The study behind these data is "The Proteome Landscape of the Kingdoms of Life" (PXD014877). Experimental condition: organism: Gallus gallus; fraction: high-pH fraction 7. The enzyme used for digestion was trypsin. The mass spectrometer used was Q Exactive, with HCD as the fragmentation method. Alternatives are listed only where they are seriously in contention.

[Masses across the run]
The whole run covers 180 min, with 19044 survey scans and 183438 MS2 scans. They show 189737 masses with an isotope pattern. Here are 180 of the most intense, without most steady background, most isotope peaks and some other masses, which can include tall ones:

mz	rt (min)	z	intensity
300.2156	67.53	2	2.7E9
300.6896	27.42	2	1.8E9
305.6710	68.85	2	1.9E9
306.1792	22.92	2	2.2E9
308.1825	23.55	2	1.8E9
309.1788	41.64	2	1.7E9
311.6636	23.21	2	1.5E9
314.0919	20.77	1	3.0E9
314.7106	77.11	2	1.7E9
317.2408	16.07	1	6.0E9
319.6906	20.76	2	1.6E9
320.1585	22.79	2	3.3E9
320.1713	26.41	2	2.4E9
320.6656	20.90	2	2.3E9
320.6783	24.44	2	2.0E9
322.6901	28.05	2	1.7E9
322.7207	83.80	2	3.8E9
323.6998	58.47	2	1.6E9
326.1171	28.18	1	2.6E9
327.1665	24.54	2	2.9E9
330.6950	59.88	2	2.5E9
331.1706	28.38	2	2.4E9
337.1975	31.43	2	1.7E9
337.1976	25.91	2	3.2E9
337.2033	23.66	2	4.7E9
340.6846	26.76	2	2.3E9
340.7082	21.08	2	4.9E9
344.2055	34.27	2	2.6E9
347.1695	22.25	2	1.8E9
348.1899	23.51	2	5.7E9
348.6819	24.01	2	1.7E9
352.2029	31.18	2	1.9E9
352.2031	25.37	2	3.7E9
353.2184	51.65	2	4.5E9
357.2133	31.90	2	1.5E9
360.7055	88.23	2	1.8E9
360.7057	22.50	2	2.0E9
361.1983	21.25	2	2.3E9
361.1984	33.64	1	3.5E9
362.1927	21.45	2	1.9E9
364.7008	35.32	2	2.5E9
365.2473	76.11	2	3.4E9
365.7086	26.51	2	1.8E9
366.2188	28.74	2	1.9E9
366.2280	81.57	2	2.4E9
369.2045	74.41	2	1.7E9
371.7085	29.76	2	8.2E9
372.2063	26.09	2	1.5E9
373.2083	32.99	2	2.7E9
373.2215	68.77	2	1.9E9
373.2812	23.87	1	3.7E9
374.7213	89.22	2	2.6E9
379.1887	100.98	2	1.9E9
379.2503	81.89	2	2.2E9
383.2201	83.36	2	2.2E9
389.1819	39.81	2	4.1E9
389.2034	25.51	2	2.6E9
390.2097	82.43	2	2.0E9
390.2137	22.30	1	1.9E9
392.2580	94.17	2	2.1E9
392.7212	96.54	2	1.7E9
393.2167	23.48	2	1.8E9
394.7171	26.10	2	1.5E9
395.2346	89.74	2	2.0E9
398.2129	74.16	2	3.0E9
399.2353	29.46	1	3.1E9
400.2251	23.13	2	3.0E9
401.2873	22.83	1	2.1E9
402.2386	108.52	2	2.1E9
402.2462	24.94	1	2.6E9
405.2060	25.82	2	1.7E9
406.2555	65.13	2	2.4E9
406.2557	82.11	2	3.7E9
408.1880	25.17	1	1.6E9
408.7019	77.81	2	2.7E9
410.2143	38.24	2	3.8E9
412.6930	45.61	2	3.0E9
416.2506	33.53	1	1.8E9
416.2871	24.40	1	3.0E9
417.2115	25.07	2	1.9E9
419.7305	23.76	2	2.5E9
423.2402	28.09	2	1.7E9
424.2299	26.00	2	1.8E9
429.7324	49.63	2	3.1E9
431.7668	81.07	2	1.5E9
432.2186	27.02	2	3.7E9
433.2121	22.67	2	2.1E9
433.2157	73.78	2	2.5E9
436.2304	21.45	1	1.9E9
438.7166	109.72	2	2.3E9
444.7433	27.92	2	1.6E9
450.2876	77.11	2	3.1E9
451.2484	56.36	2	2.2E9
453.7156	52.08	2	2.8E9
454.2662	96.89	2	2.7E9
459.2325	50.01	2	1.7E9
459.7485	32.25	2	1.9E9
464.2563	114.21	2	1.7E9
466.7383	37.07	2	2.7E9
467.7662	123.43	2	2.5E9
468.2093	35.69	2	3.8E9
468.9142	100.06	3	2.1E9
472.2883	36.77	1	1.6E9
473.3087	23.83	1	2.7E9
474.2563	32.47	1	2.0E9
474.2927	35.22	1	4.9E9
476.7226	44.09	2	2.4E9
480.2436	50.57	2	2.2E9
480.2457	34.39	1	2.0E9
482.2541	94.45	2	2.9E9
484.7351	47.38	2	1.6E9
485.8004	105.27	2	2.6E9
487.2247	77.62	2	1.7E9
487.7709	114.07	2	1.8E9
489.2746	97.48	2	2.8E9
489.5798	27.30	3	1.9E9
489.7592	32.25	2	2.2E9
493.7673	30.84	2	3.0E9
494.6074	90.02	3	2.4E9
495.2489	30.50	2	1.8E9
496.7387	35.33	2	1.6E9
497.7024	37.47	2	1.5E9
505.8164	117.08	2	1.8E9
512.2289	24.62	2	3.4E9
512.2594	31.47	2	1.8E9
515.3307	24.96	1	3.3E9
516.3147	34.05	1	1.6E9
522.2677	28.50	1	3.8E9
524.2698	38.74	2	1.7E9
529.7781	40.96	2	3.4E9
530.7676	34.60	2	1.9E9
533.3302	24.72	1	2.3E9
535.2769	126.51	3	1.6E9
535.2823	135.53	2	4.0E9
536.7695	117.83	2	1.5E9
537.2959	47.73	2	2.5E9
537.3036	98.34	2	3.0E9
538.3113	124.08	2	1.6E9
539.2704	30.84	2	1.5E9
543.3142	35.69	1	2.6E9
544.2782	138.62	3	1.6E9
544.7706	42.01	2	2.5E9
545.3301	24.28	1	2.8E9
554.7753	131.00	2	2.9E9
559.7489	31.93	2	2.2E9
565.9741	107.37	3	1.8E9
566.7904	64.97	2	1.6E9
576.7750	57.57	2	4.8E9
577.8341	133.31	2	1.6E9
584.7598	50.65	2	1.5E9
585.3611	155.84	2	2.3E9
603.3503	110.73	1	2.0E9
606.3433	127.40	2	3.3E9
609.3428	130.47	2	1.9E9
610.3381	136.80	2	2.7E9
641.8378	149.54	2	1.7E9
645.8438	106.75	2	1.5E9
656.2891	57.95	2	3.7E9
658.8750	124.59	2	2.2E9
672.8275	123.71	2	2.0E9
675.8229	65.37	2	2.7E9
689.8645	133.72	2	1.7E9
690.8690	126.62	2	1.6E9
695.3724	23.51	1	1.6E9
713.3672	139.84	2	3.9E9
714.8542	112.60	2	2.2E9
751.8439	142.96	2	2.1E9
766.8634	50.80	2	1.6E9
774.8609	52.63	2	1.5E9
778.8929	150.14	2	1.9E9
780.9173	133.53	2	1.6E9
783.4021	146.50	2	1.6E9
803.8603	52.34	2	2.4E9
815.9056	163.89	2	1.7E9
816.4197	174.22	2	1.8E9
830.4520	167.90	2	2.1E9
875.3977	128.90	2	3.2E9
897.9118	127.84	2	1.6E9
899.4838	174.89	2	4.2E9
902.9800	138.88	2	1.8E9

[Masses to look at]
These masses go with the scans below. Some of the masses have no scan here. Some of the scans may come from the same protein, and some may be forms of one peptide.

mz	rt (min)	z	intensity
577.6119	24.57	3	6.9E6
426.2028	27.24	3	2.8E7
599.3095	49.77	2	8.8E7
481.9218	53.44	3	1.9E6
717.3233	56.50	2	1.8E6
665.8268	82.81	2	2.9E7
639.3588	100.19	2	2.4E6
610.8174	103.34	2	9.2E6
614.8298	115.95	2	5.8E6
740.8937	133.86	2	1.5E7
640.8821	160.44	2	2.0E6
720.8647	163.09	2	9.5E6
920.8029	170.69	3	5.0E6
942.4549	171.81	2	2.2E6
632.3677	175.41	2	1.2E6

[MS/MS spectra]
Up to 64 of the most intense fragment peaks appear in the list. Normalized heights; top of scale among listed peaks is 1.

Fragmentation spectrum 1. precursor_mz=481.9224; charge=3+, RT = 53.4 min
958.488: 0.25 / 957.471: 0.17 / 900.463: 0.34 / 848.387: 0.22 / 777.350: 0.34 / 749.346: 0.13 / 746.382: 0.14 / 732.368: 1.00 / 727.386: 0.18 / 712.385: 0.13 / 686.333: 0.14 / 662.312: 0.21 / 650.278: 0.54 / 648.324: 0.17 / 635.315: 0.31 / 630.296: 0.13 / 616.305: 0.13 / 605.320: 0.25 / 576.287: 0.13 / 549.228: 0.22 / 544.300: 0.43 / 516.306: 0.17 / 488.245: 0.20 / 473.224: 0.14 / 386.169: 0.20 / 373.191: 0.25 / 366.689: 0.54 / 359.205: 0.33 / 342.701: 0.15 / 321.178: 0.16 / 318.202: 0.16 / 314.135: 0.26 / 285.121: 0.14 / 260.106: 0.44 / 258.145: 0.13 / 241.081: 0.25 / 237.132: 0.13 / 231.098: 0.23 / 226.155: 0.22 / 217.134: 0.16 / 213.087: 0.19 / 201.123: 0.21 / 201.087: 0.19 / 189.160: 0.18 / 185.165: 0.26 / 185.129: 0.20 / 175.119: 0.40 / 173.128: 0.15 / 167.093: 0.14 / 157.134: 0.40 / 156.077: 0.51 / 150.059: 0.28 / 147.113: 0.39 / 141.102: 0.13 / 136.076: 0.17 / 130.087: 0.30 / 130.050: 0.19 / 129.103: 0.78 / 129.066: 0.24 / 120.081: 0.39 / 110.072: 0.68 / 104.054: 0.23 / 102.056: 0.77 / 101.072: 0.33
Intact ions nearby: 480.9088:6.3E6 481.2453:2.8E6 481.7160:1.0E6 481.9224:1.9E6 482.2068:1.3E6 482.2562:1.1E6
Best hit: VLHGHPAPFEPSR (near certain)
Peaks accounted for:
958.488: 0.25 unknown / 957.471: 0.17 unknown / 900.463: 0.34 y8 / 848.387: 0.22 unknown / 777.350: 0.34 unknown / 749.346: 0.13 unknown / 746.382: 0.14 unknown / 732.368: 1.00 y6 / 727.386: 0.18 unknown / 712.385: 0.13 b7 / 686.333: 0.14 unknown / 662.312: 0.21 unknown / 650.278: 0.54 unknown / 648.324: 0.17 unknown / 635.315: 0.31 y5 / 630.296: 0.13 unknown / 616.305: 0.13 y11^2+ / 605.320: 0.25 unknown / 576.287: 0.13 unknown / 549.228: 0.22 unknown / 544.300: 0.43 b5 / 516.306: 0.17 a5 / 488.245: 0.20 y4 / 473.224: 0.14 unknown / 386.169: 0.20 unknown / 373.191: 0.25 unknown / 366.689: 0.54 y6^2+ / 359.205: 0.33 y3 / 342.701: 0.15 unknown / 321.178: 0.16 b6^2+ / 318.202: 0.16 unknown / 314.135: 0.26 internal EPS / 285.121: 0.14 unknown / 260.106: 0.44 unknown / 258.145: 0.13 unknown / 241.081: 0.25 unknown / 237.132: 0.13 unknown / 231.098: 0.23 unknown / 226.155: 0.22 unknown / 217.134: 0.16 unknown / 213.087: 0.19 unknown / 201.123: 0.21 unknown / 201.087: 0.19 unknown / 189.160: 0.18 unknown / 185.165: 0.26 a2 / 185.129: 0.20 unknown / 175.119: 0.40 y1 / 173.128: 0.15 unknown / 167.093: 0.14 unknown / 157.134: 0.40 unknown / 156.077: 0.51 unknown / 150.059: 0.28 unknown / 147.113: 0.39 unknown / 141.102: 0.13 unknown / 136.076: 0.17 unknown / 130.087: 0.30 unknown / 130.050: 0.19 unknown / 129.103: 0.78 unknown / 129.066: 0.24 unknown / 120.081: 0.39 imm(F) / 110.072: 0.68 imm(H) / 104.054: 0.23 unknown / 102.056: 0.77 imm(E) / 101.072: 0.33 unknown

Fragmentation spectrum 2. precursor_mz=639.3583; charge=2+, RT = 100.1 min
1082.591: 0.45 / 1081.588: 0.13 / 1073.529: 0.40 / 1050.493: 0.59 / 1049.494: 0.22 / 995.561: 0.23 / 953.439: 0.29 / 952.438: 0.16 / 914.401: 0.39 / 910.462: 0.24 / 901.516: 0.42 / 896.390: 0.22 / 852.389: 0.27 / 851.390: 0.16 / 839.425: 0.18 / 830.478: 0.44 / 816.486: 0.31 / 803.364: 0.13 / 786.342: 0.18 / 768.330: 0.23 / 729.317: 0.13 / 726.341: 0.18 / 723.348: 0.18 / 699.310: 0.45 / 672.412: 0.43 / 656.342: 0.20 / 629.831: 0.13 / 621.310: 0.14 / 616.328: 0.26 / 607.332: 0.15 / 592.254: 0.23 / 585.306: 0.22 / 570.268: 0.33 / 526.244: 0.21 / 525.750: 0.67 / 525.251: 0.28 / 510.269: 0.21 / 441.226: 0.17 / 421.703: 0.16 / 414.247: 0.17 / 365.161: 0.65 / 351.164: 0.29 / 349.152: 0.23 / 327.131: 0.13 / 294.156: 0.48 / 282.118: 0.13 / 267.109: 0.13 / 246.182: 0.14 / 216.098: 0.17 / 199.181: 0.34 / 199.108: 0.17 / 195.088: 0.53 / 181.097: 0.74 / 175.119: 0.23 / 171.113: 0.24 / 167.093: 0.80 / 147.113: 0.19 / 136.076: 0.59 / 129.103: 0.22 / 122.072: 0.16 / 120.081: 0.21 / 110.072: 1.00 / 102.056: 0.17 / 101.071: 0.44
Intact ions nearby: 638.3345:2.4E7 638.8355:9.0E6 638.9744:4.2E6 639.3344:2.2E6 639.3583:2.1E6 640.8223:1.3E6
Best hit: YGQISE[+57.0215]VVVVK (long shot)
Peaks accounted for:
1082.591: 0.45 unknown / 1081.588: 0.13 unknown / 1073.529: 0.40 unknown / 1050.493: 0.59 unknown / 1049.494: 0.22 unknown / 995.561: 0.23 unknown / 953.439: 0.29 unknown / 952.438: 0.16 unknown / 914.401: 0.39 unknown / 910.462: 0.24 unknown / 901.516: 0.42 unknown / 896.390: 0.22 unknown / 852.389: 0.27 unknown / 851.390: 0.16 unknown / 839.425: 0.18 unknown / 830.478: 0.44 unknown / 816.486: 0.31 y7 / 803.364: 0.13 unknown / 786.342: 0.18 unknown / 768.330: 0.23 unknown / 729.317: 0.13 unknown / 726.341: 0.18 unknown / 723.348: 0.18 unknown / 699.310: 0.45 unknown / 672.412: 0.43 unknown / 656.342: 0.20 unknown / 629.831: 0.13 unknown / 621.310: 0.14 unknown / 616.328: 0.26 unknown / 607.332: 0.15 unknown / 592.254: 0.23 unknown / 585.306: 0.22 unknown / 570.268: 0.33 unknown / 526.244: 0.21 unknown / 525.750: 0.67 unknown / 525.251: 0.28 unknown / 510.269: 0.21 unknown / 441.226: 0.17 unknown / 421.703: 0.16 unknown / 414.247: 0.17 unknown / 365.161: 0.65 unknown / 351.164: 0.29 unknown / 349.152: 0.23 b3 / 327.131: 0.13 unknown / 294.156: 0.48 unknown / 282.118: 0.13 unknown / 267.109: 0.13 unknown / 246.182: 0.14 y2 / 216.098: 0.17 unknown / 199.181: 0.34 unknown / 199.108: 0.17 unknown / 195.088: 0.53 unknown / 181.097: 0.74 unknown / 175.119: 0.23 unknown / 171.113: 0.24 unknown / 167.093: 0.80 unknown / 147.113: 0.19 y1 / 136.076: 0.59 imm(Y) / 129.103: 0.22 y1-18 / 122.072: 0.16 unknown / 120.081: 0.21 unknown / 110.072: 1.00 unknown / 102.056: 0.17 unknown / 101.071: 0.44 imm(Q)

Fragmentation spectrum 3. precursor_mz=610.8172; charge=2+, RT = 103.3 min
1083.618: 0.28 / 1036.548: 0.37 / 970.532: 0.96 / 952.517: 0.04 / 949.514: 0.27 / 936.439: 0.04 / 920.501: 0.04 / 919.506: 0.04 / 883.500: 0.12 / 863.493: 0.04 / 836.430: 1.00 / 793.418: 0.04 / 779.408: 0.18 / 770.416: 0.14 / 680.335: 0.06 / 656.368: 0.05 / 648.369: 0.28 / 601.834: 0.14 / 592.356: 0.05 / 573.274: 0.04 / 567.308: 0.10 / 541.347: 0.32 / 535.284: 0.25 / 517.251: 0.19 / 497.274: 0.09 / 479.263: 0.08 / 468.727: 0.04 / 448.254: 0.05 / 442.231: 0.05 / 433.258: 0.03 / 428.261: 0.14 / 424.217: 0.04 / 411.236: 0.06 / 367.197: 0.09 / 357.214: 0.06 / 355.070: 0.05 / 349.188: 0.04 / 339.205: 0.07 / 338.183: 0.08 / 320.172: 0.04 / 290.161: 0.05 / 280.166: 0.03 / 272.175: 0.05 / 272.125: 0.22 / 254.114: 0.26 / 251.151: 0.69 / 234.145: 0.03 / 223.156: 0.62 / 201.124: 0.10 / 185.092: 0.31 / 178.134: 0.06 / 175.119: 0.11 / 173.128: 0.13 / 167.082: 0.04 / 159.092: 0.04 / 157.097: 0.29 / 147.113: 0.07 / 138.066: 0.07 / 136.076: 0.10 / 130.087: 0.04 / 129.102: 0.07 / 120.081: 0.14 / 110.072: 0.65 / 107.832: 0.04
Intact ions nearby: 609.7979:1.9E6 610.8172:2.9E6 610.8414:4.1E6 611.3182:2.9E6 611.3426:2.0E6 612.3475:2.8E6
Best hit: SPSLGMLSTATR (very likely); else SPSLGMISTATR (long shot); else SPSIGMLSTATR (long shot)
Peaks accounted for under the best match:
1083.618: 0.28 unknown / 1036.548: 0.37 y10 / 970.532: 0.96 unknown / 952.517: 0.04 unknown / 949.514: 0.27 y9 / 936.439: 0.04 unknown / 920.501: 0.04 unknown / 919.506: 0.04 unknown / 883.500: 0.12 unknown / 863.493: 0.04 unknown / 836.430: 1.00 y8 / 793.418: 0.04 unknown / 779.408: 0.18 y7 / 770.416: 0.14 unknown / 680.335: 0.06 unknown / 656.368: 0.05 unknown / 648.369: 0.28 y6 / 601.834: 0.14 unknown / 592.356: 0.05 unknown / 573.274: 0.04 b6 / 567.308: 0.10 y11^2+ / 541.347: 0.32 unknown / 535.284: 0.25 y5 / 517.251: 0.19 unknown / 497.274: 0.09 unknown / 479.263: 0.08 unknown / 468.727: 0.04 unknown / 448.254: 0.05 y4 / 442.231: 0.05 b5 / 433.258: 0.03 unknown / 428.261: 0.14 unknown / 424.217: 0.04 b5-18 / 411.236: 0.06 unknown / 367.197: 0.09 b4-18 / 357.214: 0.06 unknown / 355.070: 0.05 unknown / 349.188: 0.04 unknown / 339.205: 0.07 unknown / 338.183: 0.08 unknown / 320.172: 0.04 unknown / 290.161: 0.05 unknown / 280.166: 0.03 unknown / 272.175: 0.05 unknown / 272.125: 0.22 b3 / 254.114: 0.26 b3-18 / 251.151: 0.69 unknown / 234.145: 0.03 unknown / 223.156: 0.62 unknown / 201.124: 0.10 unknown / 185.092: 0.31 b2 / 178.134: 0.06 unknown / 175.119: 0.11 y1 / 173.128: 0.13 unknown / 167.082: 0.04 b2-18 / 159.092: 0.04 unknown / 157.097: 0.29 a2 / 147.113: 0.07 unknown / 138.066: 0.07 unknown / 136.076: 0.10 unknown / 130.087: 0.04 unknown / 129.102: 0.07 unknown / 120.081: 0.14 unknown / 110.072: 0.65 unknown / 107.832: 0.04 unknown
Apparently also in the isolation window: HLSINDLPVGR (2+, m/z 610.84): b2 251.151, b3 338.183, y4 428.261, y5 541.347, b6 680.335, y7 770.416, b7 793.418, y8 883.500, y9 970.532, y10 1083.618

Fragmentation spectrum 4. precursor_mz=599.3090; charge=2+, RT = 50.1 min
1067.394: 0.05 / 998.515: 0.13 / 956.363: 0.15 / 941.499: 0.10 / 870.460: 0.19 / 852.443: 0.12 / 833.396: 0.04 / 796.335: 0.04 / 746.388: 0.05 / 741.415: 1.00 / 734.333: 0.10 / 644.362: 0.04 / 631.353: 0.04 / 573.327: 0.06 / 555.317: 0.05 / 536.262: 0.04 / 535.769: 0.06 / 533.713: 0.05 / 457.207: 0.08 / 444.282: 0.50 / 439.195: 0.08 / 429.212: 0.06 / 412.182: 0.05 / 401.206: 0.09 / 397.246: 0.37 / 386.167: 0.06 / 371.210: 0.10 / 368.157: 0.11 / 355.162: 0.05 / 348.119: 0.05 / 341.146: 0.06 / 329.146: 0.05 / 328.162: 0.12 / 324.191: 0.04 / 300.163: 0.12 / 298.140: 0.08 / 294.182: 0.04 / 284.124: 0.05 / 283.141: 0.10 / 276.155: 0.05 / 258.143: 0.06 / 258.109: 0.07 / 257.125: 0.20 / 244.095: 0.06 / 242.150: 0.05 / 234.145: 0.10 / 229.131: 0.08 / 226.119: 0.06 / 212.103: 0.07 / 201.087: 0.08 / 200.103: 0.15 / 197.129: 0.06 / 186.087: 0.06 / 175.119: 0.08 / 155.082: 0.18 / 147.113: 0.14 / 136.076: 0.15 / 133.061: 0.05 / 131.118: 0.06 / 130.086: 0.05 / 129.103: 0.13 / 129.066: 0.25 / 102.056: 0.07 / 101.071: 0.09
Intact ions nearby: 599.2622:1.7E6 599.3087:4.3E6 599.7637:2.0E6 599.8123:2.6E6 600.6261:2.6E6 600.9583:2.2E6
Best hit: AGAGAEPAEPLSK (near certain)
Peaks accounted for:
1067.394: 0.05 unknown / 998.515: 0.13 y10 / 956.363: 0.15 unknown / 941.499: 0.10 y9 / 870.460: 0.19 y8 / 852.443: 0.12 y8-18 / 833.396: 0.04 unknown / 796.335: 0.04 unknown / 746.388: 0.05 unknown / 741.415: 1.00 y7 / 734.333: 0.10 unknown / 644.362: 0.04 y6 / 631.353: 0.04 unknown / 573.327: 0.06 y5 / 555.317: 0.05 y5-18 / 536.262: 0.04 unknown / 535.769: 0.06 unknown / 533.713: 0.05 unknown / 457.207: 0.08 b6 / 444.282: 0.50 y4 / 439.195: 0.08 b6-18 / 429.212: 0.06 a6 / 412.182: 0.05 unknown / 401.206: 0.09 unknown / 397.246: 0.37 unknown / 386.167: 0.06 unknown / 371.210: 0.10 y7^2+ / 368.157: 0.11 unknown / 355.162: 0.05 internal GAEP / 348.119: 0.05 unknown / 341.146: 0.06 unknown / 329.146: 0.05 internal AGAE / 328.162: 0.12 b5 / 324.191: 0.04 unknown / 300.163: 0.12 unknown / 298.140: 0.08 internal AEP / 294.182: 0.04 unknown / 284.124: 0.05 unknown / 283.141: 0.10 unknown / 276.155: 0.05 unknown / 258.143: 0.06 unknown / 258.109: 0.07 internal GAE / 257.125: 0.20 b4 / 244.095: 0.06 unknown / 242.150: 0.05 unknown / 234.145: 0.10 y2 / 229.131: 0.08 a4 / 226.119: 0.06 unknown / 212.103: 0.07 unknown / 201.087: 0.08 internal AE / 200.103: 0.15 b3 / 197.129: 0.06 unknown / 186.087: 0.06 internal GAG / 175.119: 0.08 unknown / 155.082: 0.18 unknown / 147.113: 0.14 y1 / 136.076: 0.15 unknown / 133.061: 0.05 unknown / 131.118: 0.06 unknown / 130.086: 0.05 y1-17 / 129.103: 0.13 y1-18 / 129.066: 0.25 b2 / 102.056: 0.07 imm(E) / 101.071: 0.09 a2

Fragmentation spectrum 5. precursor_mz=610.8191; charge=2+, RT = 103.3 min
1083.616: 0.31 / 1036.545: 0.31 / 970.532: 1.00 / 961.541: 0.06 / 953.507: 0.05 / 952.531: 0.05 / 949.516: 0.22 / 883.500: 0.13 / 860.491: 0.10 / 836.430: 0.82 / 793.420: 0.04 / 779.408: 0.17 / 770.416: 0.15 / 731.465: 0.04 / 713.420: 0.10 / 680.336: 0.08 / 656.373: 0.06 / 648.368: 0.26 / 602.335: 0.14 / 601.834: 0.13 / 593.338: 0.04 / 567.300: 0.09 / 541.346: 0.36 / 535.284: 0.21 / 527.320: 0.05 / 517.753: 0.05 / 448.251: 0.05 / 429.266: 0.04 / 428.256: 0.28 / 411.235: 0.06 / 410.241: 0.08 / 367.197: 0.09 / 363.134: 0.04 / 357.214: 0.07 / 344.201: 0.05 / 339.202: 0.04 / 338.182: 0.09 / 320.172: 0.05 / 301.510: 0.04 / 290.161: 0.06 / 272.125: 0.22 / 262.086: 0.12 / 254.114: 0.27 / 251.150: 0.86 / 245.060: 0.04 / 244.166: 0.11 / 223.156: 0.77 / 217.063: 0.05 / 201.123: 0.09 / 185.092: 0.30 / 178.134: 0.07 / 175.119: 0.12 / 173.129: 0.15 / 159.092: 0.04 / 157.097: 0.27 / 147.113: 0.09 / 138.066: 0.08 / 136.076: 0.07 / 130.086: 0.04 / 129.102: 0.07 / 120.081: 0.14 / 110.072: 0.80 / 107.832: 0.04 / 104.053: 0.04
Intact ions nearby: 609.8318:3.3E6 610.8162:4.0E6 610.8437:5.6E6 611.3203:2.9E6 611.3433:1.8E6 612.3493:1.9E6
Same precursor as scan 3 and at about the same time. Recurring here: scan 3's y4, y5, y6, y7, y8, y9, y10 and y11^2+.
Best hit: SPSLGMLSTATR (very likely); else SPSLGMISTATR (long shot); else SPSIGMLSTATR (long shot)
Peaks accounted for under the best match:
1083.616: 0.31 unknown / 1036.545: 0.31 y10 / 970.532: 1.00 unknown / 961.541: 0.06 unknown / 953.507: 0.05 unknown / 952.531: 0.05 unknown / 949.516: 0.22 y9 / 883.500: 0.13 unknown / 860.491: 0.10 unknown / 836.430: 0.82 y8 / 793.420: 0.04 unknown / 779.408: 0.17 y7 / 770.416: 0.15 unknown / 731.465: 0.04 unknown / 713.420: 0.10 unknown / 680.336: 0.08 unknown / 656.373: 0.06 unknown / 648.368: 0.26 y6 / 602.335: 0.14 unknown / 601.834: 0.13 unknown / 593.338: 0.04 unknown / 567.300: 0.09 y11^2+ / 541.346: 0.36 unknown / 535.284: 0.21 y5 / 527.320: 0.05 unknown / 517.753: 0.05 unknown / 448.251: 0.05 y4 / 429.266: 0.04 unknown / 428.256: 0.28 unknown / 411.235: 0.06 unknown / 410.241: 0.08 unknown / 367.197: 0.09 b4-18 / 363.134: 0.04 unknown / 357.214: 0.07 unknown / 344.201: 0.05 unknown / 339.202: 0.04 unknown / 338.182: 0.09 unknown / 320.172: 0.05 unknown / 301.510: 0.04 unknown / 290.161: 0.06 unknown / 272.125: 0.22 b3 / 262.086: 0.12 unknown / 254.114: 0.27 b3-18 / 251.150: 0.86 unknown / 245.060: 0.04 unknown / 244.166: 0.11 unknown / 223.156: 0.77 unknown / 217.063: 0.05 unknown / 201.123: 0.09 unknown / 185.092: 0.30 b2 / 178.134: 0.07 unknown / 175.119: 0.12 y1 / 173.129: 0.15 unknown / 159.092: 0.04 unknown / 157.097: 0.27 a2 / 147.113: 0.09 unknown / 138.066: 0.08 unknown / 136.076: 0.07 unknown / 130.086: 0.04 unknown / 129.102: 0.07 unknown / 120.081: 0.14 unknown / 110.072: 0.80 unknown / 107.832: 0.04 unknown / 104.053: 0.04 imm(M)
Apparently also in the isolation window: HLSINDLPVGR (2+, m/z 610.84): b2 251.150, b3 338.182, y5 541.346, y6 656.373, b6 680.336, y7 770.416, b7 793.420, y8 883.500, y9 970.532, y10 1083.616

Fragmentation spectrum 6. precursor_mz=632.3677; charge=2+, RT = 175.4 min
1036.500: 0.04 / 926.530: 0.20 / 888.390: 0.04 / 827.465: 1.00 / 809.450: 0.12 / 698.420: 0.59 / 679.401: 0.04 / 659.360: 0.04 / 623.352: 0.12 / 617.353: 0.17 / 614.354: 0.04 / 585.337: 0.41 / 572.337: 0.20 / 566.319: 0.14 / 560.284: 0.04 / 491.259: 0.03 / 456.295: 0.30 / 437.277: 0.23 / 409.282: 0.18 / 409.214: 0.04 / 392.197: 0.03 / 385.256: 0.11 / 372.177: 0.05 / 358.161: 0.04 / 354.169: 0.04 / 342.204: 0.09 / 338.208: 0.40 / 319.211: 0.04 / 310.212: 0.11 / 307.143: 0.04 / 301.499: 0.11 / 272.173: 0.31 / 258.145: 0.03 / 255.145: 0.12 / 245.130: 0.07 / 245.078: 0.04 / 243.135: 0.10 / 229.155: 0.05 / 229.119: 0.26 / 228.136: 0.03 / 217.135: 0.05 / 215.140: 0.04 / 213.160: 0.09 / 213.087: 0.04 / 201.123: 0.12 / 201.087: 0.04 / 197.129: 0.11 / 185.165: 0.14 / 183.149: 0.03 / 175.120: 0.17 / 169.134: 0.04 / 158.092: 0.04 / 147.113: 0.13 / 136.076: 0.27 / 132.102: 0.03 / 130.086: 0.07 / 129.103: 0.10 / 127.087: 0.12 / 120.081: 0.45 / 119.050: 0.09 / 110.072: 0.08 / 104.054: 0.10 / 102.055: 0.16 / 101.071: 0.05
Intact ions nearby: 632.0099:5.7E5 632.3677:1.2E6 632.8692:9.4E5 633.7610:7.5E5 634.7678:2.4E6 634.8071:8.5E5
Best hit: [-17.0265]-QLLVELEALPR (near certain)
Peaks accounted for:
1036.500: 0.04 unknown / 926.530: 0.20 y8 / 888.390: 0.04 unknown / 827.465: 1.00 y7 / 809.450: 0.12 y7-18 / 698.420: 0.59 y6 / 679.401: 0.04 b6 / 659.360: 0.04 unknown / 623.352: 0.12 unknown / 617.353: 0.17 unknown / 614.354: 0.04 unknown / 585.337: 0.41 y5 / 572.337: 0.20 unknown / 566.319: 0.14 b5 / 560.284: 0.04 unknown / 491.259: 0.03 unknown / 456.295: 0.30 y4 / 437.277: 0.23 b4 / 409.282: 0.18 a4 / 409.214: 0.04 unknown / 392.197: 0.03 unknown / 385.256: 0.11 y3 / 372.177: 0.05 internal ELE / 358.161: 0.04 unknown / 354.169: 0.04 internal ELE-18 / 342.204: 0.09 internal LVE / 338.208: 0.40 b3 / 319.211: 0.04 unknown / 310.212: 0.11 a3 / 307.143: 0.04 unknown / 301.499: 0.11 unknown / 272.173: 0.31 y2 / 258.145: 0.03 unknown / 255.145: 0.12 y2-17 / 245.130: 0.07 unknown / 245.078: 0.04 unknown / 243.135: 0.10 internal EL / 229.155: 0.05 unknown / 229.119: 0.26 internal VE / 228.136: 0.03 unknown / 217.135: 0.05 unknown / 215.140: 0.04 internal EL-28 / 213.160: 0.09 internal LV / 213.087: 0.04 unknown / 201.123: 0.12 internal VE-28 / 201.087: 0.04 internal EA / 197.129: 0.11 a2 / 185.165: 0.14 internal LV-28 / 183.149: 0.03 unknown / 175.120: 0.17 y1 / 169.134: 0.04 unknown / 158.092: 0.04 y1-17 / 147.113: 0.13 unknown / 136.076: 0.27 unknown / 132.102: 0.03 unknown / 130.086: 0.07 unknown / 129.103: 0.10 unknown / 127.087: 0.12 unknown / 120.081: 0.45 unknown / 119.050: 0.09 unknown / 110.072: 0.08 unknown / 104.054: 0.10 unknown / 102.055: 0.16 imm(E) / 101.071: 0.05 imm(Q)

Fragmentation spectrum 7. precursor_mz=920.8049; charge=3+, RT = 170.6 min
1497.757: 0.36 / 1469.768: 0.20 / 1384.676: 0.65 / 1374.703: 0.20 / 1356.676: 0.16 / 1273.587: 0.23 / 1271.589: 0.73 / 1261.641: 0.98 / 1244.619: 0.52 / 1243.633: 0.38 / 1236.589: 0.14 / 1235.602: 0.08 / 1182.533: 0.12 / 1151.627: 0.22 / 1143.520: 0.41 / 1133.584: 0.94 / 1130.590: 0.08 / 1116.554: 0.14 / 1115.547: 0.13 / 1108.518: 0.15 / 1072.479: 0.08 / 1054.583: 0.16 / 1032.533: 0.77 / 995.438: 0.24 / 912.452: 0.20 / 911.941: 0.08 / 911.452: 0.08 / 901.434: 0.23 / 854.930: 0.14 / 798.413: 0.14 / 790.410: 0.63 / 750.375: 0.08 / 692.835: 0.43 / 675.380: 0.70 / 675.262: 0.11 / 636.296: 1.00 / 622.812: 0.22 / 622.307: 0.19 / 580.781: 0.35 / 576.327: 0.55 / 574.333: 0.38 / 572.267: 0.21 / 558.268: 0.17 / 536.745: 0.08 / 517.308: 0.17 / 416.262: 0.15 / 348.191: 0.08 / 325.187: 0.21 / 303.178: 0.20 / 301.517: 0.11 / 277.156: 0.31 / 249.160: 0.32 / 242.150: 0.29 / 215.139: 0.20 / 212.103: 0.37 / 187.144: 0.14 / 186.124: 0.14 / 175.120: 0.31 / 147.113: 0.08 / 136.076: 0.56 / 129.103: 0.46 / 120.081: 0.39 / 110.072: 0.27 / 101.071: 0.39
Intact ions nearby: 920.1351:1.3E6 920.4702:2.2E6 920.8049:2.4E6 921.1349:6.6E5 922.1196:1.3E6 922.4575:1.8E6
Best hit: YLAALHENC[+57.0215]AQLIQTIEDTGTIQR with an M+2 precursor (near certain)
Peaks accounted for:
1497.757: 0.36 b13 / 1469.768: 0.20 a13 / 1384.676: 0.65 b12 / 1374.703: 0.20 y12 / 1356.676: 0.16 a12 / 1273.587: 0.23 unknown / 1271.589: 0.73 b11 / 1261.641: 0.98 y11 / 1244.619: 0.52 y11-17 / 1243.633: 0.38 y11-18 / 1236.589: 0.14 unknown / 1235.602: 0.08 unknown / 1182.533: 0.12 unknown / 1151.627: 0.22 unknown / 1143.520: 0.41 b10 / 1133.584: 0.94 y10 / 1130.590: 0.08 unknown / 1116.554: 0.14 y10-17 / 1115.547: 0.13 unknown / 1108.518: 0.15 unknown / 1072.479: 0.08 b9 / 1054.583: 0.16 unknown / 1032.533: 0.77 y9 / 995.438: 0.24 unknown / 912.452: 0.20 b8 / 911.941: 0.08 unknown / 911.452: 0.08 unknown / 901.434: 0.23 y8-18 / 854.930: 0.14 b15-18^2+ / 798.413: 0.14 b7 / 790.410: 0.63 y7 / 750.375: 0.08 unknown / 692.835: 0.43 b12^2+ / 675.380: 0.70 y6 / 675.262: 0.11 unknown / 636.296: 1.00 b11^2+ / 622.812: 0.22 y11-17^2+ / 622.307: 0.19 y11-18^2+ / 580.781: 0.35 unknown / 576.327: 0.55 unknown / 574.333: 0.38 y5 / 572.267: 0.21 b10^2+ / 558.268: 0.17 unknown / 536.745: 0.08 b9^2+ / 517.308: 0.17 y4 / 416.262: 0.15 y3 / 348.191: 0.08 b3 / 325.187: 0.21 unknown / 303.178: 0.20 y2 / 301.517: 0.11 unknown / 277.156: 0.31 b2 / 249.160: 0.32 a2 / 242.150: 0.29 internal QL / 215.139: 0.20 internal TI / 212.103: 0.37 unknown / 187.144: 0.14 internal TI-28 / 186.124: 0.14 unknown / 175.120: 0.31 y1 / 147.113: 0.08 unknown / 136.076: 0.56 imm(Y) / 129.103: 0.46 unknown / 120.081: 0.39 unknown / 110.072: 0.27 imm(H) / 101.071: 0.39 imm(Q)

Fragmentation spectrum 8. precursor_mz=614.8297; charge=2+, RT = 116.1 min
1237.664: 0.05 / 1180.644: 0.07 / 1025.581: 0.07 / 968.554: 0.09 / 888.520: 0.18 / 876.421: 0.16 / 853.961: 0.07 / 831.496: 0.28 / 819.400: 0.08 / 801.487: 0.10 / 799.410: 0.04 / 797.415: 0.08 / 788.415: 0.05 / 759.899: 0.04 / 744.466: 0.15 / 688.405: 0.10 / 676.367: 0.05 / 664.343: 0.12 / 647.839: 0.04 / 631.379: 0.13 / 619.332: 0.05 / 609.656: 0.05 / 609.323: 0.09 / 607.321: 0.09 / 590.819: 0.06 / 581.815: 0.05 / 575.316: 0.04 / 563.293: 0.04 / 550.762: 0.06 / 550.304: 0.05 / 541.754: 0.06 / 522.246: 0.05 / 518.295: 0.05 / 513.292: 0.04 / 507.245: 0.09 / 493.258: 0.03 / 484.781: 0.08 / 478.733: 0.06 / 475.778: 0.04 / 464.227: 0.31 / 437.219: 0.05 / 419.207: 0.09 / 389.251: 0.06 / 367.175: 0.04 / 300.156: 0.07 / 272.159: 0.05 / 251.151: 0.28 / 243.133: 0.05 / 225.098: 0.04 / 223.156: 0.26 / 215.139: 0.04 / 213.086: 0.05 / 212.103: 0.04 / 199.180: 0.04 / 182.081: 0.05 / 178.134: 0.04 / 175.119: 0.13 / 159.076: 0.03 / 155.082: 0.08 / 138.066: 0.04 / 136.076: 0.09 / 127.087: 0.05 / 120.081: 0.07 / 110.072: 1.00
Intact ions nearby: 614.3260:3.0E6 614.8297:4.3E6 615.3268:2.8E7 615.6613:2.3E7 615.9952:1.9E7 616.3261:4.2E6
Best hit: GPMGPIIVPPGGH (toss-up)
Peaks accounted for:
1237.664: 0.05 unknown / 1180.644: 0.07 unknown / 1025.581: 0.07 unknown / 968.554: 0.09 unknown / 888.520: 0.18 unknown / 876.421: 0.16 unknown / 853.961: 0.07 unknown / 831.496: 0.28 unknown / 819.400: 0.08 unknown / 801.487: 0.10 unknown / 799.410: 0.04 unknown / 797.415: 0.08 unknown / 788.415: 0.05 unknown / 759.899: 0.04 unknown / 744.466: 0.15 unknown / 688.405: 0.10 unknown / 676.367: 0.05 y7 / 664.343: 0.12 unknown / 647.839: 0.04 unknown / 631.379: 0.13 unknown / 619.332: 0.05 unknown / 609.656: 0.05 unknown / 609.323: 0.09 unknown / 607.321: 0.09 unknown / 590.819: 0.06 unknown / 581.815: 0.05 unknown / 575.316: 0.04 unknown / 563.293: 0.04 y6 / 550.762: 0.06 unknown / 550.304: 0.05 unknown / 541.754: 0.06 unknown / 522.246: 0.05 unknown / 518.295: 0.05 unknown / 513.292: 0.04 unknown / 507.245: 0.09 unknown / 493.258: 0.03 unknown / 484.781: 0.08 unknown / 478.733: 0.06 unknown / 475.778: 0.04 unknown / 464.227: 0.31 y5 / 437.219: 0.05 unknown / 419.207: 0.09 unknown / 389.251: 0.06 unknown / 367.175: 0.04 y4 / 300.156: 0.07 unknown / 272.159: 0.05 unknown / 251.151: 0.28 unknown / 243.133: 0.05 unknown / 225.098: 0.04 unknown / 223.156: 0.26 unknown / 215.139: 0.04 unknown / 213.086: 0.05 unknown / 212.103: 0.04 internal PGG / 199.180: 0.04 unknown / 182.081: 0.05 unknown / 178.134: 0.04 unknown / 175.119: 0.13 unknown / 159.076: 0.03 unknown / 155.082: 0.08 b2 / 138.066: 0.04 y1-18 / 136.076: 0.09 unknown / 127.087: 0.05 a2 / 120.081: 0.07 unknown / 110.072: 1.00 imm(H)

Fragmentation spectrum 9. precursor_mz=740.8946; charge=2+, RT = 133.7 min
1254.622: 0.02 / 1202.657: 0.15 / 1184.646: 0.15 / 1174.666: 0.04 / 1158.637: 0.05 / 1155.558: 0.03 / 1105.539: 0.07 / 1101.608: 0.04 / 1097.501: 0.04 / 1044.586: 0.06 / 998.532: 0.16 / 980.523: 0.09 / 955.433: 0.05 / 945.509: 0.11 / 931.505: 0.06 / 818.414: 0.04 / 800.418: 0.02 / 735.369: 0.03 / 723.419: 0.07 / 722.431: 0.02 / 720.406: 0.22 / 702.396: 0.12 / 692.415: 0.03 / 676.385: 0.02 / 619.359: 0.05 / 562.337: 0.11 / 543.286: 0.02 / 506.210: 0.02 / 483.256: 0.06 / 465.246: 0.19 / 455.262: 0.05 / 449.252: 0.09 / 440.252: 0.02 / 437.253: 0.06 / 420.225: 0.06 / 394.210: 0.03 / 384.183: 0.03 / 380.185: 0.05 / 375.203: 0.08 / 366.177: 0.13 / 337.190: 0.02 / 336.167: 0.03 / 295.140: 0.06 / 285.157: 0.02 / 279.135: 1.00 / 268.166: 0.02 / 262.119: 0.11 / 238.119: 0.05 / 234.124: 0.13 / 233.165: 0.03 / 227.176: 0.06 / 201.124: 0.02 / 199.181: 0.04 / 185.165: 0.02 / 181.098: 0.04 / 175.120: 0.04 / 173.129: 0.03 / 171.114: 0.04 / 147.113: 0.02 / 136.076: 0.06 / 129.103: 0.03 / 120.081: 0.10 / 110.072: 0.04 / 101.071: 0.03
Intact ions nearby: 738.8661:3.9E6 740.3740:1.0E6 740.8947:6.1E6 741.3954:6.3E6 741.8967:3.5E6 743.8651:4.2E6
Best hit: AGGPTVPTHLLGTPY (near certain)
Peaks accounted for:
1254.622: 0.02 unknown / 1202.657: 0.15 b13 / 1184.646: 0.15 b13-18 / 1174.666: 0.04 a13 / 1158.637: 0.05 unknown / 1155.558: 0.03 unknown / 1105.539: 0.07 unknown / 1101.608: 0.04 b12 / 1097.501: 0.04 unknown / 1044.586: 0.06 b11 / 998.532: 0.16 y9 / 980.523: 0.09 y9-18 / 955.433: 0.05 unknown / 945.509: 0.11 unknown / 931.505: 0.06 b10 / 818.414: 0.04 b9 / 800.418: 0.02 unknown / 735.369: 0.03 unknown / 723.419: 0.07 unknown / 722.431: 0.02 unknown / 720.406: 0.22 unknown / 702.396: 0.12 unknown / 692.415: 0.03 unknown / 676.385: 0.02 unknown / 619.359: 0.05 internal PTHLLG / 562.337: 0.11 internal PTHLL / 543.286: 0.02 unknown / 506.210: 0.02 unknown / 483.256: 0.06 b6 / 465.246: 0.19 b6-18 / 455.262: 0.05 a6 / 449.252: 0.09 internal PTHL / 440.252: 0.02 unknown / 437.253: 0.06 unknown / 420.225: 0.06 unknown / 394.210: 0.03 unknown / 384.183: 0.03 b5 / 380.185: 0.05 y3 / 375.203: 0.08 unknown / 366.177: 0.13 b5-18 / 337.190: 0.02 unknown / 336.167: 0.03 internal PTH / 295.140: 0.06 unknown / 285.157: 0.02 unknown / 279.135: 1.00 y2 / 268.166: 0.02 unknown / 262.119: 0.11 unknown / 238.119: 0.05 unknown / 234.124: 0.13 unknown / 233.165: 0.03 unknown / 227.176: 0.06 internal LL / 201.124: 0.02 internal TV / 199.181: 0.04 internal LL-28 / 185.165: 0.02 unknown / 181.098: 0.04 unknown / 175.120: 0.04 unknown / 173.129: 0.03 internal TV-28 / 171.114: 0.04 internal LG / 147.113: 0.02 unknown / 136.076: 0.06 imm(Y) / 129.103: 0.03 unknown / 120.081: 0.10 unknown / 110.072: 0.04 imm(H) / 101.071: 0.03 a2

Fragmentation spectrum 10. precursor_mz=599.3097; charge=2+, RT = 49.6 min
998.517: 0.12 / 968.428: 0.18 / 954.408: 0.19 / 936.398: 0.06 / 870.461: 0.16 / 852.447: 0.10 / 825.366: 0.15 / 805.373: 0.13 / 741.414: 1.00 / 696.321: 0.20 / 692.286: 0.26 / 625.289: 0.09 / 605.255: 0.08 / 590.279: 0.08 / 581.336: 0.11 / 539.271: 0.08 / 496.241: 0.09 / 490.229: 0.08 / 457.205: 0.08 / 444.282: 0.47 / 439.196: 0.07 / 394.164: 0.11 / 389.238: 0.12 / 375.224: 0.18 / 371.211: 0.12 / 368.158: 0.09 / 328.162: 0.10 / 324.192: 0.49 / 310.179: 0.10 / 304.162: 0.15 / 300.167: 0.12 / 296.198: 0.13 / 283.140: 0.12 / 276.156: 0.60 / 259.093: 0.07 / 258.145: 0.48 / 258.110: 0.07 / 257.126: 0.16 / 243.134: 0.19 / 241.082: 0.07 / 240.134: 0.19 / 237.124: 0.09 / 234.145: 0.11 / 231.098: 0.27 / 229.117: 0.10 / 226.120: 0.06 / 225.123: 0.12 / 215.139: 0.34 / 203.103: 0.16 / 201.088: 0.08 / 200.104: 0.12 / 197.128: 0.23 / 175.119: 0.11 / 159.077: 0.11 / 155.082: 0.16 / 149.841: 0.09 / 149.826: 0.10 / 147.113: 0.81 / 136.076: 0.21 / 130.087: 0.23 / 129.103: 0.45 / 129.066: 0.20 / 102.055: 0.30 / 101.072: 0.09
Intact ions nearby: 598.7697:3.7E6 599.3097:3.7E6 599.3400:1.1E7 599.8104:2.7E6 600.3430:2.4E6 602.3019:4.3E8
Same precursor as scan 4. The peaks in common include scan 4's b6, y1, y2, y4, y7, y7^2+, y8 and y10.
Best hit: AGAGAEPAEPLSK (near certain)
Peaks accounted for:
998.517: 0.12 y10 / 968.428: 0.18 unknown / 954.408: 0.19 unknown / 936.398: 0.06 unknown / 870.461: 0.16 y8 / 852.447: 0.10 y8-18 / 825.366: 0.15 unknown / 805.373: 0.13 unknown / 741.414: 1.00 y7 / 696.321: 0.20 unknown / 692.286: 0.26 unknown / 625.289: 0.09 b8 / 605.255: 0.08 unknown / 590.279: 0.08 unknown / 581.336: 0.11 unknown / 539.271: 0.08 unknown / 496.241: 0.09 unknown / 490.229: 0.08 unknown / 457.205: 0.08 b6 / 444.282: 0.47 y4 / 439.196: 0.07 b6-18 / 394.164: 0.11 unknown / 389.238: 0.12 unknown / 375.224: 0.18 unknown / 371.211: 0.12 y7^2+ / 368.158: 0.09 unknown / 328.162: 0.10 b5 / 324.192: 0.49 unknown / 310.179: 0.10 unknown / 304.162: 0.15 unknown / 300.167: 0.12 a5 / 296.198: 0.13 unknown / 283.140: 0.12 unknown / 276.156: 0.60 unknown / 259.093: 0.07 unknown / 258.145: 0.48 unknown / 258.110: 0.07 internal GAE / 257.126: 0.16 b4 / 243.134: 0.19 unknown / 241.082: 0.07 unknown / 240.134: 0.19 unknown / 237.124: 0.09 unknown / 234.145: 0.11 y2 / 231.098: 0.27 unknown / 229.117: 0.10 unknown / 226.120: 0.06 unknown / 225.123: 0.12 unknown / 215.139: 0.34 unknown / 203.103: 0.16 unknown / 201.088: 0.08 unknown / 200.104: 0.12 b3 / 197.128: 0.23 unknown / 175.119: 0.11 unknown / 159.077: 0.11 unknown / 155.082: 0.16 unknown / 149.841: 0.09 unknown / 149.826: 0.10 unknown / 147.113: 0.81 y1 / 136.076: 0.21 unknown / 130.087: 0.23 y1-17 / 129.103: 0.45 y1-18 / 129.066: 0.20 b2 / 102.055: 0.30 imm(E) / 101.072: 0.09 a2

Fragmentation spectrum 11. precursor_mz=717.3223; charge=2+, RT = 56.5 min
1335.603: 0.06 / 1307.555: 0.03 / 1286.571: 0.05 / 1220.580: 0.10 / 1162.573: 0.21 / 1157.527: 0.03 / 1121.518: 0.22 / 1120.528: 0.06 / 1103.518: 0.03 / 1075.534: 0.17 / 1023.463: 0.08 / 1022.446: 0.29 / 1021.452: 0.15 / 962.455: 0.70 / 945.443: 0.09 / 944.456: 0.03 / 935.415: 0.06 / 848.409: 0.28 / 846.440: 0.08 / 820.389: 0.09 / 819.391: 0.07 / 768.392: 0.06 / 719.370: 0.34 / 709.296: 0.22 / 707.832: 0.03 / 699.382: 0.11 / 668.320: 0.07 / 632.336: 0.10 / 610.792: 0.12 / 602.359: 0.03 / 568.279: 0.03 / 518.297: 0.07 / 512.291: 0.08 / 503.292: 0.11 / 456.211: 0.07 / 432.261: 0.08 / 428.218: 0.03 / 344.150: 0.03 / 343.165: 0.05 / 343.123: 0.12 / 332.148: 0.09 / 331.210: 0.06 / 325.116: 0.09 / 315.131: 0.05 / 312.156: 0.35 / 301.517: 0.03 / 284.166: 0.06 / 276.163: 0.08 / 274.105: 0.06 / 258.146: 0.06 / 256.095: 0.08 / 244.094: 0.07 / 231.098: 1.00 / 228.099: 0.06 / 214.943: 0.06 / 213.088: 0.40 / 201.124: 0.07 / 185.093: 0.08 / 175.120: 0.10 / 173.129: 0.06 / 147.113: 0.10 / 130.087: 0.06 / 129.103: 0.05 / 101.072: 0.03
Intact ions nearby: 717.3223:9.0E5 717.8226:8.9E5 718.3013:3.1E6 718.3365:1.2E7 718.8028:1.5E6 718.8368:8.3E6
Best hit: unknown

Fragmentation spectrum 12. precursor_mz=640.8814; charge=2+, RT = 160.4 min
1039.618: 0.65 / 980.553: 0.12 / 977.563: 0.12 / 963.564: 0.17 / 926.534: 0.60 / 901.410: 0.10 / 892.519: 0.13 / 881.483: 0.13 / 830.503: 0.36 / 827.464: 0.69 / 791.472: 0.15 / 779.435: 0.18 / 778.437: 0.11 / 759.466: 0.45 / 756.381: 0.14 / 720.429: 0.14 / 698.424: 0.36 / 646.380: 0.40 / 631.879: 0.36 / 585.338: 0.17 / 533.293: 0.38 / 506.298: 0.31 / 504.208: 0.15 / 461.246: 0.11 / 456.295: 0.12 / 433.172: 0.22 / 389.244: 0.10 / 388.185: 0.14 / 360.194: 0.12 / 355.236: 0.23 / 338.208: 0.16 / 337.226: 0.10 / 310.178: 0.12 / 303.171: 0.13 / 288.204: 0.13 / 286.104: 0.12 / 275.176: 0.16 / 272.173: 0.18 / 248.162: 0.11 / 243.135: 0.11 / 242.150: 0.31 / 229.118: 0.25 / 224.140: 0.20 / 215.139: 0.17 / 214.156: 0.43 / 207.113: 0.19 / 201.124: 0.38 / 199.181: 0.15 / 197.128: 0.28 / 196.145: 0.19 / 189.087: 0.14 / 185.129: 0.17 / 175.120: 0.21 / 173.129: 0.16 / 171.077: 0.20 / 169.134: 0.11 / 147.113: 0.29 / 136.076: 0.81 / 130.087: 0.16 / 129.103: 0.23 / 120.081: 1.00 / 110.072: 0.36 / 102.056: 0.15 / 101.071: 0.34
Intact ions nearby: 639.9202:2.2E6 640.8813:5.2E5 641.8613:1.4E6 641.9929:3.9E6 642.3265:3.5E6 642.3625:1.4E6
Relative to scan 6, this peptide measures about 17.03 Da heavier. Shared peaks include scan 6's y1, y2, y4, y5, y6, y7 and y8. Shifted by that mass: that scan's b3 to 355.236.
Best hit: QLLVELEALPR (near certain)
Peaks accounted for:
1039.618: 0.65 y9 / 980.553: 0.12 unknown / 977.563: 0.12 unknown / 963.564: 0.17 unknown / 926.534: 0.60 y8 / 901.410: 0.10 unknown / 892.519: 0.13 unknown / 881.483: 0.13 unknown / 830.503: 0.36 unknown / 827.464: 0.69 y7 / 791.472: 0.15 unknown / 779.435: 0.18 unknown / 778.437: 0.11 unknown / 759.466: 0.45 unknown / 756.381: 0.14 unknown / 720.429: 0.14 unknown / 698.424: 0.36 y6 / 646.380: 0.40 unknown / 631.879: 0.36 p-18^2+ / 585.338: 0.17 y5 / 533.293: 0.38 unknown / 506.298: 0.31 unknown / 504.208: 0.15 unknown / 461.246: 0.11 unknown / 456.295: 0.12 y4 / 433.172: 0.22 unknown / 389.244: 0.10 unknown / 388.185: 0.14 unknown / 360.194: 0.12 unknown / 355.236: 0.23 b3 / 338.208: 0.16 b3-17 / 337.226: 0.10 b3-18 / 310.178: 0.12 unknown / 303.171: 0.13 unknown / 288.204: 0.13 unknown / 286.104: 0.12 unknown / 275.176: 0.16 unknown / 272.173: 0.18 y2 / 248.162: 0.11 unknown / 243.135: 0.11 unknown / 242.150: 0.31 b2 / 229.118: 0.25 unknown / 224.140: 0.20 b2-18 / 215.139: 0.17 unknown / 214.156: 0.43 a2 / 207.113: 0.19 unknown / 201.124: 0.38 unknown / 199.181: 0.15 unknown / 197.128: 0.28 unknown / 196.145: 0.19 unknown / 189.087: 0.14 unknown / 185.129: 0.17 unknown / 175.120: 0.21 y1 / 173.129: 0.16 unknown / 171.077: 0.20 unknown / 169.134: 0.11 unknown / 147.113: 0.29 unknown / 136.076: 0.81 unknown / 130.087: 0.16 unknown / 129.103: 0.23 unknown / 120.081: 1.00 unknown / 110.072: 0.36 unknown / 102.056: 0.15 imm(E) / 101.071: 0.34 a1

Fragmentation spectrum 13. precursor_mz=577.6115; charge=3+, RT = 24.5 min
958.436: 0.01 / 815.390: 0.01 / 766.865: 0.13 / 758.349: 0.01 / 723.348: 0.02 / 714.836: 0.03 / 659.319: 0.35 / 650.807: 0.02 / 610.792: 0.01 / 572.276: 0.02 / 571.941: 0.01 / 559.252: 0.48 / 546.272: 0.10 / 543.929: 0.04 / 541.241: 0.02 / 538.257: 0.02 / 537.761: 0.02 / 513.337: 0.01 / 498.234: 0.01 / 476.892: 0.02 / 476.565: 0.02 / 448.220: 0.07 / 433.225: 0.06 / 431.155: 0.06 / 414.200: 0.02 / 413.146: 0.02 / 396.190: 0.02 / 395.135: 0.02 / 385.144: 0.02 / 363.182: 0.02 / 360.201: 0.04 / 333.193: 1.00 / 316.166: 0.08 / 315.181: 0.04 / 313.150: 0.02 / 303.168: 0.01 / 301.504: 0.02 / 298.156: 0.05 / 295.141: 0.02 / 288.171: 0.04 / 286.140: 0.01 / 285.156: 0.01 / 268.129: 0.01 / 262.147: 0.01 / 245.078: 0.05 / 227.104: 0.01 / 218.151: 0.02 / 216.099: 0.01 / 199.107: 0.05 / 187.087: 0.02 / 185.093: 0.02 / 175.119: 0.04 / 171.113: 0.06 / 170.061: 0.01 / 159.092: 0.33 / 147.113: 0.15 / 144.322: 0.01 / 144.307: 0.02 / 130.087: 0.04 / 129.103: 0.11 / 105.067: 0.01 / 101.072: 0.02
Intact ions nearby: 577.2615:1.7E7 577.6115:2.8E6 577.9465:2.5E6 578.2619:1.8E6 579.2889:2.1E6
Best hit: TPSQPEPEHRPDNAR (near certain)
Peaks accounted for:
958.436: 0.01 unknown / 815.390: 0.01 y14^2+ / 766.865: 0.13 y13^2+ / 758.349: 0.01 y13-17^2+ / 723.348: 0.02 y12^2+ / 714.836: 0.03 y12-17^2+ / 659.319: 0.35 y11^2+ / 650.807: 0.02 y11-17^2+ / 610.792: 0.01 y10^2+ / 572.276: 0.02 y5 / 571.941: 0.01 p-17^3+ / 559.252: 0.48 unknown / 546.272: 0.10 y9^2+ / 543.929: 0.04 y14^3+ / 541.241: 0.02 unknown / 538.257: 0.02 y9-17^2+ isotope / 537.761: 0.02 y9-17^2+ / 513.337: 0.01 unknown / 498.234: 0.01 unknown / 476.892: 0.02 unknown / 476.565: 0.02 unknown / 448.220: 0.07 unknown / 433.225: 0.06 y7^2+ / 431.155: 0.06 unknown / 414.200: 0.02 b4 / 413.146: 0.02 unknown / 396.190: 0.02 b4-18 / 395.135: 0.02 unknown / 385.144: 0.02 unknown / 363.182: 0.02 unknown / 360.201: 0.04 y3 / 333.193: 1.00 unknown / 316.166: 0.08 unknown / 315.181: 0.04 unknown / 313.150: 0.02 internal PSQ / 303.168: 0.01 unknown / 301.504: 0.02 unknown / 298.156: 0.05 unknown / 295.141: 0.02 internal PSQ-18 / 288.171: 0.04 unknown / 286.140: 0.01 b3 / 285.156: 0.01 unknown / 268.129: 0.01 b3-18 / 262.147: 0.01 unknown / 245.078: 0.05 unknown / 227.104: 0.01 unknown / 218.151: 0.02 unknown / 216.099: 0.01 unknown / 199.107: 0.05 b2 / 187.087: 0.02 unknown / 185.093: 0.02 unknown / 175.119: 0.04 y1 / 171.113: 0.06 a2 / 170.061: 0.01 unknown / 159.092: 0.33 unknown / 147.113: 0.15 unknown / 144.322: 0.01 unknown / 144.307: 0.02 unknown / 130.087: 0.04 unknown / 129.103: 0.11 unknown / 105.067: 0.01 unknown / 101.072: 0.02 imm(Q)

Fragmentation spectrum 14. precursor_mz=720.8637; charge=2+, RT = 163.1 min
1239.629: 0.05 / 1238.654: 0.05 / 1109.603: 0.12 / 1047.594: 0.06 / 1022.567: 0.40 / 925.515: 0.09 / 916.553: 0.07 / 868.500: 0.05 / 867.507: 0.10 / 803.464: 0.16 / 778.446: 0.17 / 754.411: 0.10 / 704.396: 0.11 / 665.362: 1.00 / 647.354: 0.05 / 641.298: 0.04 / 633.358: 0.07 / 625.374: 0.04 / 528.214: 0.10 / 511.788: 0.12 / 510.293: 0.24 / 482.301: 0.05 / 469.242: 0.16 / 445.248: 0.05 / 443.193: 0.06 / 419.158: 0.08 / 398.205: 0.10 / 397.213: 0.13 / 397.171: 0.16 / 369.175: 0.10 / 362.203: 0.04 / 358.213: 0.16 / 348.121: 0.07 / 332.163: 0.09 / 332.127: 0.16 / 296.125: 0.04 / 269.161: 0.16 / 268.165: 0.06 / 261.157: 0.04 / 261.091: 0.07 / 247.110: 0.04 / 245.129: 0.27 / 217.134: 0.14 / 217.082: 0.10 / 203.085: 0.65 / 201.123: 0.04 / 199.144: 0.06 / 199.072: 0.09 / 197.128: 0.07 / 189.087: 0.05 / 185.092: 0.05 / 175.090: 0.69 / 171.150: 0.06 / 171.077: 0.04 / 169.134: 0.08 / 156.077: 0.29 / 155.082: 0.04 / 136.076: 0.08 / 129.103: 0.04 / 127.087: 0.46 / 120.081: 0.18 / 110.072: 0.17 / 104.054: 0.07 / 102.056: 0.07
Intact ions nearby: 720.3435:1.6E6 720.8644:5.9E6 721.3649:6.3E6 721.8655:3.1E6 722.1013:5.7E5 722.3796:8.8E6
Best hit: AMESPFLPVAELH (near certain)
Peaks accounted for:
1239.629: 0.05 unknown / 1238.654: 0.05 y11 / 1109.603: 0.12 y10 / 1047.594: 0.06 unknown / 1022.567: 0.40 y9 / 925.515: 0.09 y8 / 916.553: 0.07 unknown / 868.500: 0.05 unknown / 867.507: 0.10 unknown / 803.464: 0.16 unknown / 778.446: 0.17 y7 / 754.411: 0.10 unknown / 704.396: 0.11 unknown / 665.362: 1.00 y6 / 647.354: 0.05 y6-18 / 641.298: 0.04 unknown / 633.358: 0.07 unknown / 625.374: 0.04 internal PFLPVA / 528.214: 0.10 unknown / 511.788: 0.12 y9^2+ / 510.293: 0.24 internal PVAEL / 482.301: 0.05 unknown / 469.242: 0.16 y4 / 445.248: 0.05 internal SPFL / 443.193: 0.06 unknown / 419.158: 0.08 b4 / 398.205: 0.10 y3 / 397.213: 0.13 unknown / 397.171: 0.16 unknown / 369.175: 0.10 unknown / 362.203: 0.04 unknown / 358.213: 0.16 internal PFL / 348.121: 0.07 internal MES / 332.163: 0.09 internal SPF / 332.127: 0.16 b3 / 296.125: 0.04 unknown / 269.161: 0.16 y2 / 268.165: 0.06 internal PVA / 261.157: 0.04 unknown / 261.091: 0.07 internal ME / 247.110: 0.04 unknown / 245.129: 0.27 internal PF / 217.134: 0.14 internal PF-28 / 217.082: 0.10 internal ES / 203.085: 0.65 b2 / 201.123: 0.04 unknown / 199.144: 0.06 unknown / 199.072: 0.09 internal ES-18 / 197.128: 0.07 internal PV / 189.087: 0.05 internal ES-28 / 185.092: 0.05 internal SP / 175.090: 0.69 a2 / 171.150: 0.06 unknown / 171.077: 0.04 unknown / 169.134: 0.08 internal PV-28 / 156.077: 0.29 y1 / 155.082: 0.04 unknown / 136.076: 0.08 unknown / 129.103: 0.04 unknown / 127.087: 0.46 unknown / 120.081: 0.18 imm(F) / 110.072: 0.17 imm(H) / 104.054: 0.07 imm(M) / 102.056: 0.07 imm(E)

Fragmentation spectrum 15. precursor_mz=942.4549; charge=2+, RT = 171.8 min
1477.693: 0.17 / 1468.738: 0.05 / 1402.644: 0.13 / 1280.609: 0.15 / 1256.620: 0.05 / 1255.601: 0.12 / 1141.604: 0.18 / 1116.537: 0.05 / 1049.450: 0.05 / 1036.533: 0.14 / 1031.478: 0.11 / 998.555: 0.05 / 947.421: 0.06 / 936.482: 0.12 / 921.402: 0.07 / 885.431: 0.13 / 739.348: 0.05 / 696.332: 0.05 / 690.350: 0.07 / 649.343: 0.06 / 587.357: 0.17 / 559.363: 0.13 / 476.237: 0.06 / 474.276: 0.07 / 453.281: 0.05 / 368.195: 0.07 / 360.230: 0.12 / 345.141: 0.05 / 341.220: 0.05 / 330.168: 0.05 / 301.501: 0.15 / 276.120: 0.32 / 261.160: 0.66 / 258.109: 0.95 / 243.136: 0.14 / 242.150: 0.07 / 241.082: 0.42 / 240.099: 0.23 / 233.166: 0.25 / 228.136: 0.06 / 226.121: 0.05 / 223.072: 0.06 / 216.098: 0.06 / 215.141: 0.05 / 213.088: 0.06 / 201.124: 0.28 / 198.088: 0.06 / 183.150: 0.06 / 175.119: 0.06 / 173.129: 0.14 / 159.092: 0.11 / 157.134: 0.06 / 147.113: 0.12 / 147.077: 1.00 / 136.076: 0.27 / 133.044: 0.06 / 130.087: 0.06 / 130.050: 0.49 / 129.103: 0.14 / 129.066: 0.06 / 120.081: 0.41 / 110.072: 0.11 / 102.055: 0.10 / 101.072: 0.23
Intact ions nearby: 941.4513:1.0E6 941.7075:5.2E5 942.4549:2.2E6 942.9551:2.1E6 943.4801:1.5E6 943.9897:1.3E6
Best hit: LFVGGLSFDTNEQSLEQ (near certain)
Peaks accounted for:
1477.693: 0.17 b14-18 / 1468.738: 0.05 unknown / 1402.644: 0.13 unknown / 1280.609: 0.15 b12 / 1256.620: 0.05 unknown / 1255.601: 0.12 unknown / 1141.604: 0.18 unknown / 1116.537: 0.05 unknown / 1049.450: 0.05 unknown / 1036.533: 0.14 unknown / 1031.478: 0.11 unknown / 998.555: 0.05 unknown / 947.421: 0.06 unknown / 936.482: 0.12 b9 / 921.402: 0.07 unknown / 885.431: 0.13 unknown / 739.348: 0.05 unknown / 696.332: 0.05 unknown / 690.350: 0.07 unknown / 649.343: 0.06 unknown / 587.357: 0.17 b6 / 559.363: 0.13 a6 / 476.237: 0.06 y4 / 474.276: 0.07 b5 / 453.281: 0.05 unknown / 368.195: 0.07 unknown / 360.230: 0.12 b3 / 345.141: 0.05 internal TNE / 341.220: 0.05 unknown / 330.168: 0.05 internal SLE / 301.501: 0.15 unknown / 276.120: 0.32 y2 / 261.160: 0.66 b2 / 258.109: 0.95 y2-18 / 243.136: 0.14 internal LE / 242.150: 0.07 unknown / 241.082: 0.42 unknown / 240.099: 0.23 unknown / 233.166: 0.25 a2 / 228.136: 0.06 internal GGL / 226.121: 0.05 unknown / 223.072: 0.06 unknown / 216.098: 0.06 internal TN / 215.141: 0.05 internal LE-28 / 213.088: 0.06 unknown / 201.124: 0.28 internal LS / 198.088: 0.06 internal TN-18 / 183.150: 0.06 unknown / 175.119: 0.06 unknown / 173.129: 0.14 internal LS-28 / 159.092: 0.11 unknown / 157.134: 0.06 unknown / 147.113: 0.12 unknown / 147.077: 1.00 y1 / 136.076: 0.27 unknown / 133.044: 0.06 unknown / 130.087: 0.06 unknown / 130.050: 0.49 y1-17 / 129.103: 0.14 unknown / 129.066: 0.06 y1-18 / 120.081: 0.41 imm(F) / 110.072: 0.11 unknown / 102.055: 0.10 imm(E) / 101.072: 0.23 imm(Q)

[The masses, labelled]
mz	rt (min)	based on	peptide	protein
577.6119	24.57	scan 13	TPSQPEPEHRPDNAR	GSE1
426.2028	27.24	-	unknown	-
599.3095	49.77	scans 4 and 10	AGAGAEPAEPLSK	TRMT2A
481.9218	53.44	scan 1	VLHGHPAPFEPSR	GSE1
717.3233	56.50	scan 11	unknown	-
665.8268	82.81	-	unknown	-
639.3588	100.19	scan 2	YGQISE[+57.0215]VVVVK (only a guess)	CIRBP, if the peptide is right
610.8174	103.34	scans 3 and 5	SPSLGMLSTATR	GSE1
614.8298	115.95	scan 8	GPMGPIIVPPGGH (uncertain)	GSE1, if the peptide is right
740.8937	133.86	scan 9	AGGPTVPTHLLGTPY	GSE1
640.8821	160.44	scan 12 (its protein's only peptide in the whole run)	QLLVELEALPR	CCDC22 (rests on one peptide)
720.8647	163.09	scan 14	AMESPFLPVAELH	GSE1
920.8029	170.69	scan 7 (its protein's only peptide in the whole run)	YLAALHENC[+57.0215]AQLIQTIEDTGTIQR with an M+2 precursor	CCDC22 (rests on one peptide)
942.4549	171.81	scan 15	LFVGGLSFDTNEQSLEQ	CIRBP
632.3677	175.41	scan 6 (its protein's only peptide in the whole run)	[-17.0265]-QLLVELEALPR	CCDC22 (rests on one peptide)

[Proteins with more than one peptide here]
- Scans 1, 3, 5, 9, 13 and 14: 5 peptides of Gse1 coiled-coil protein (GSE1, A0A8V0XWG7). These scans cover residues 660-671, 819-833, 1053-1065, 1179-1193 and 1252-1264 of its 1840 residues. Scan 8 may belong here too.
- Scans 6, 7 and 12: 2 peptides of Coiled-coil domain-containing protein 22 (CCDC22, A0A8K1A4M6). These scans cover residues 475-485 and 558-581 of its 626 residues.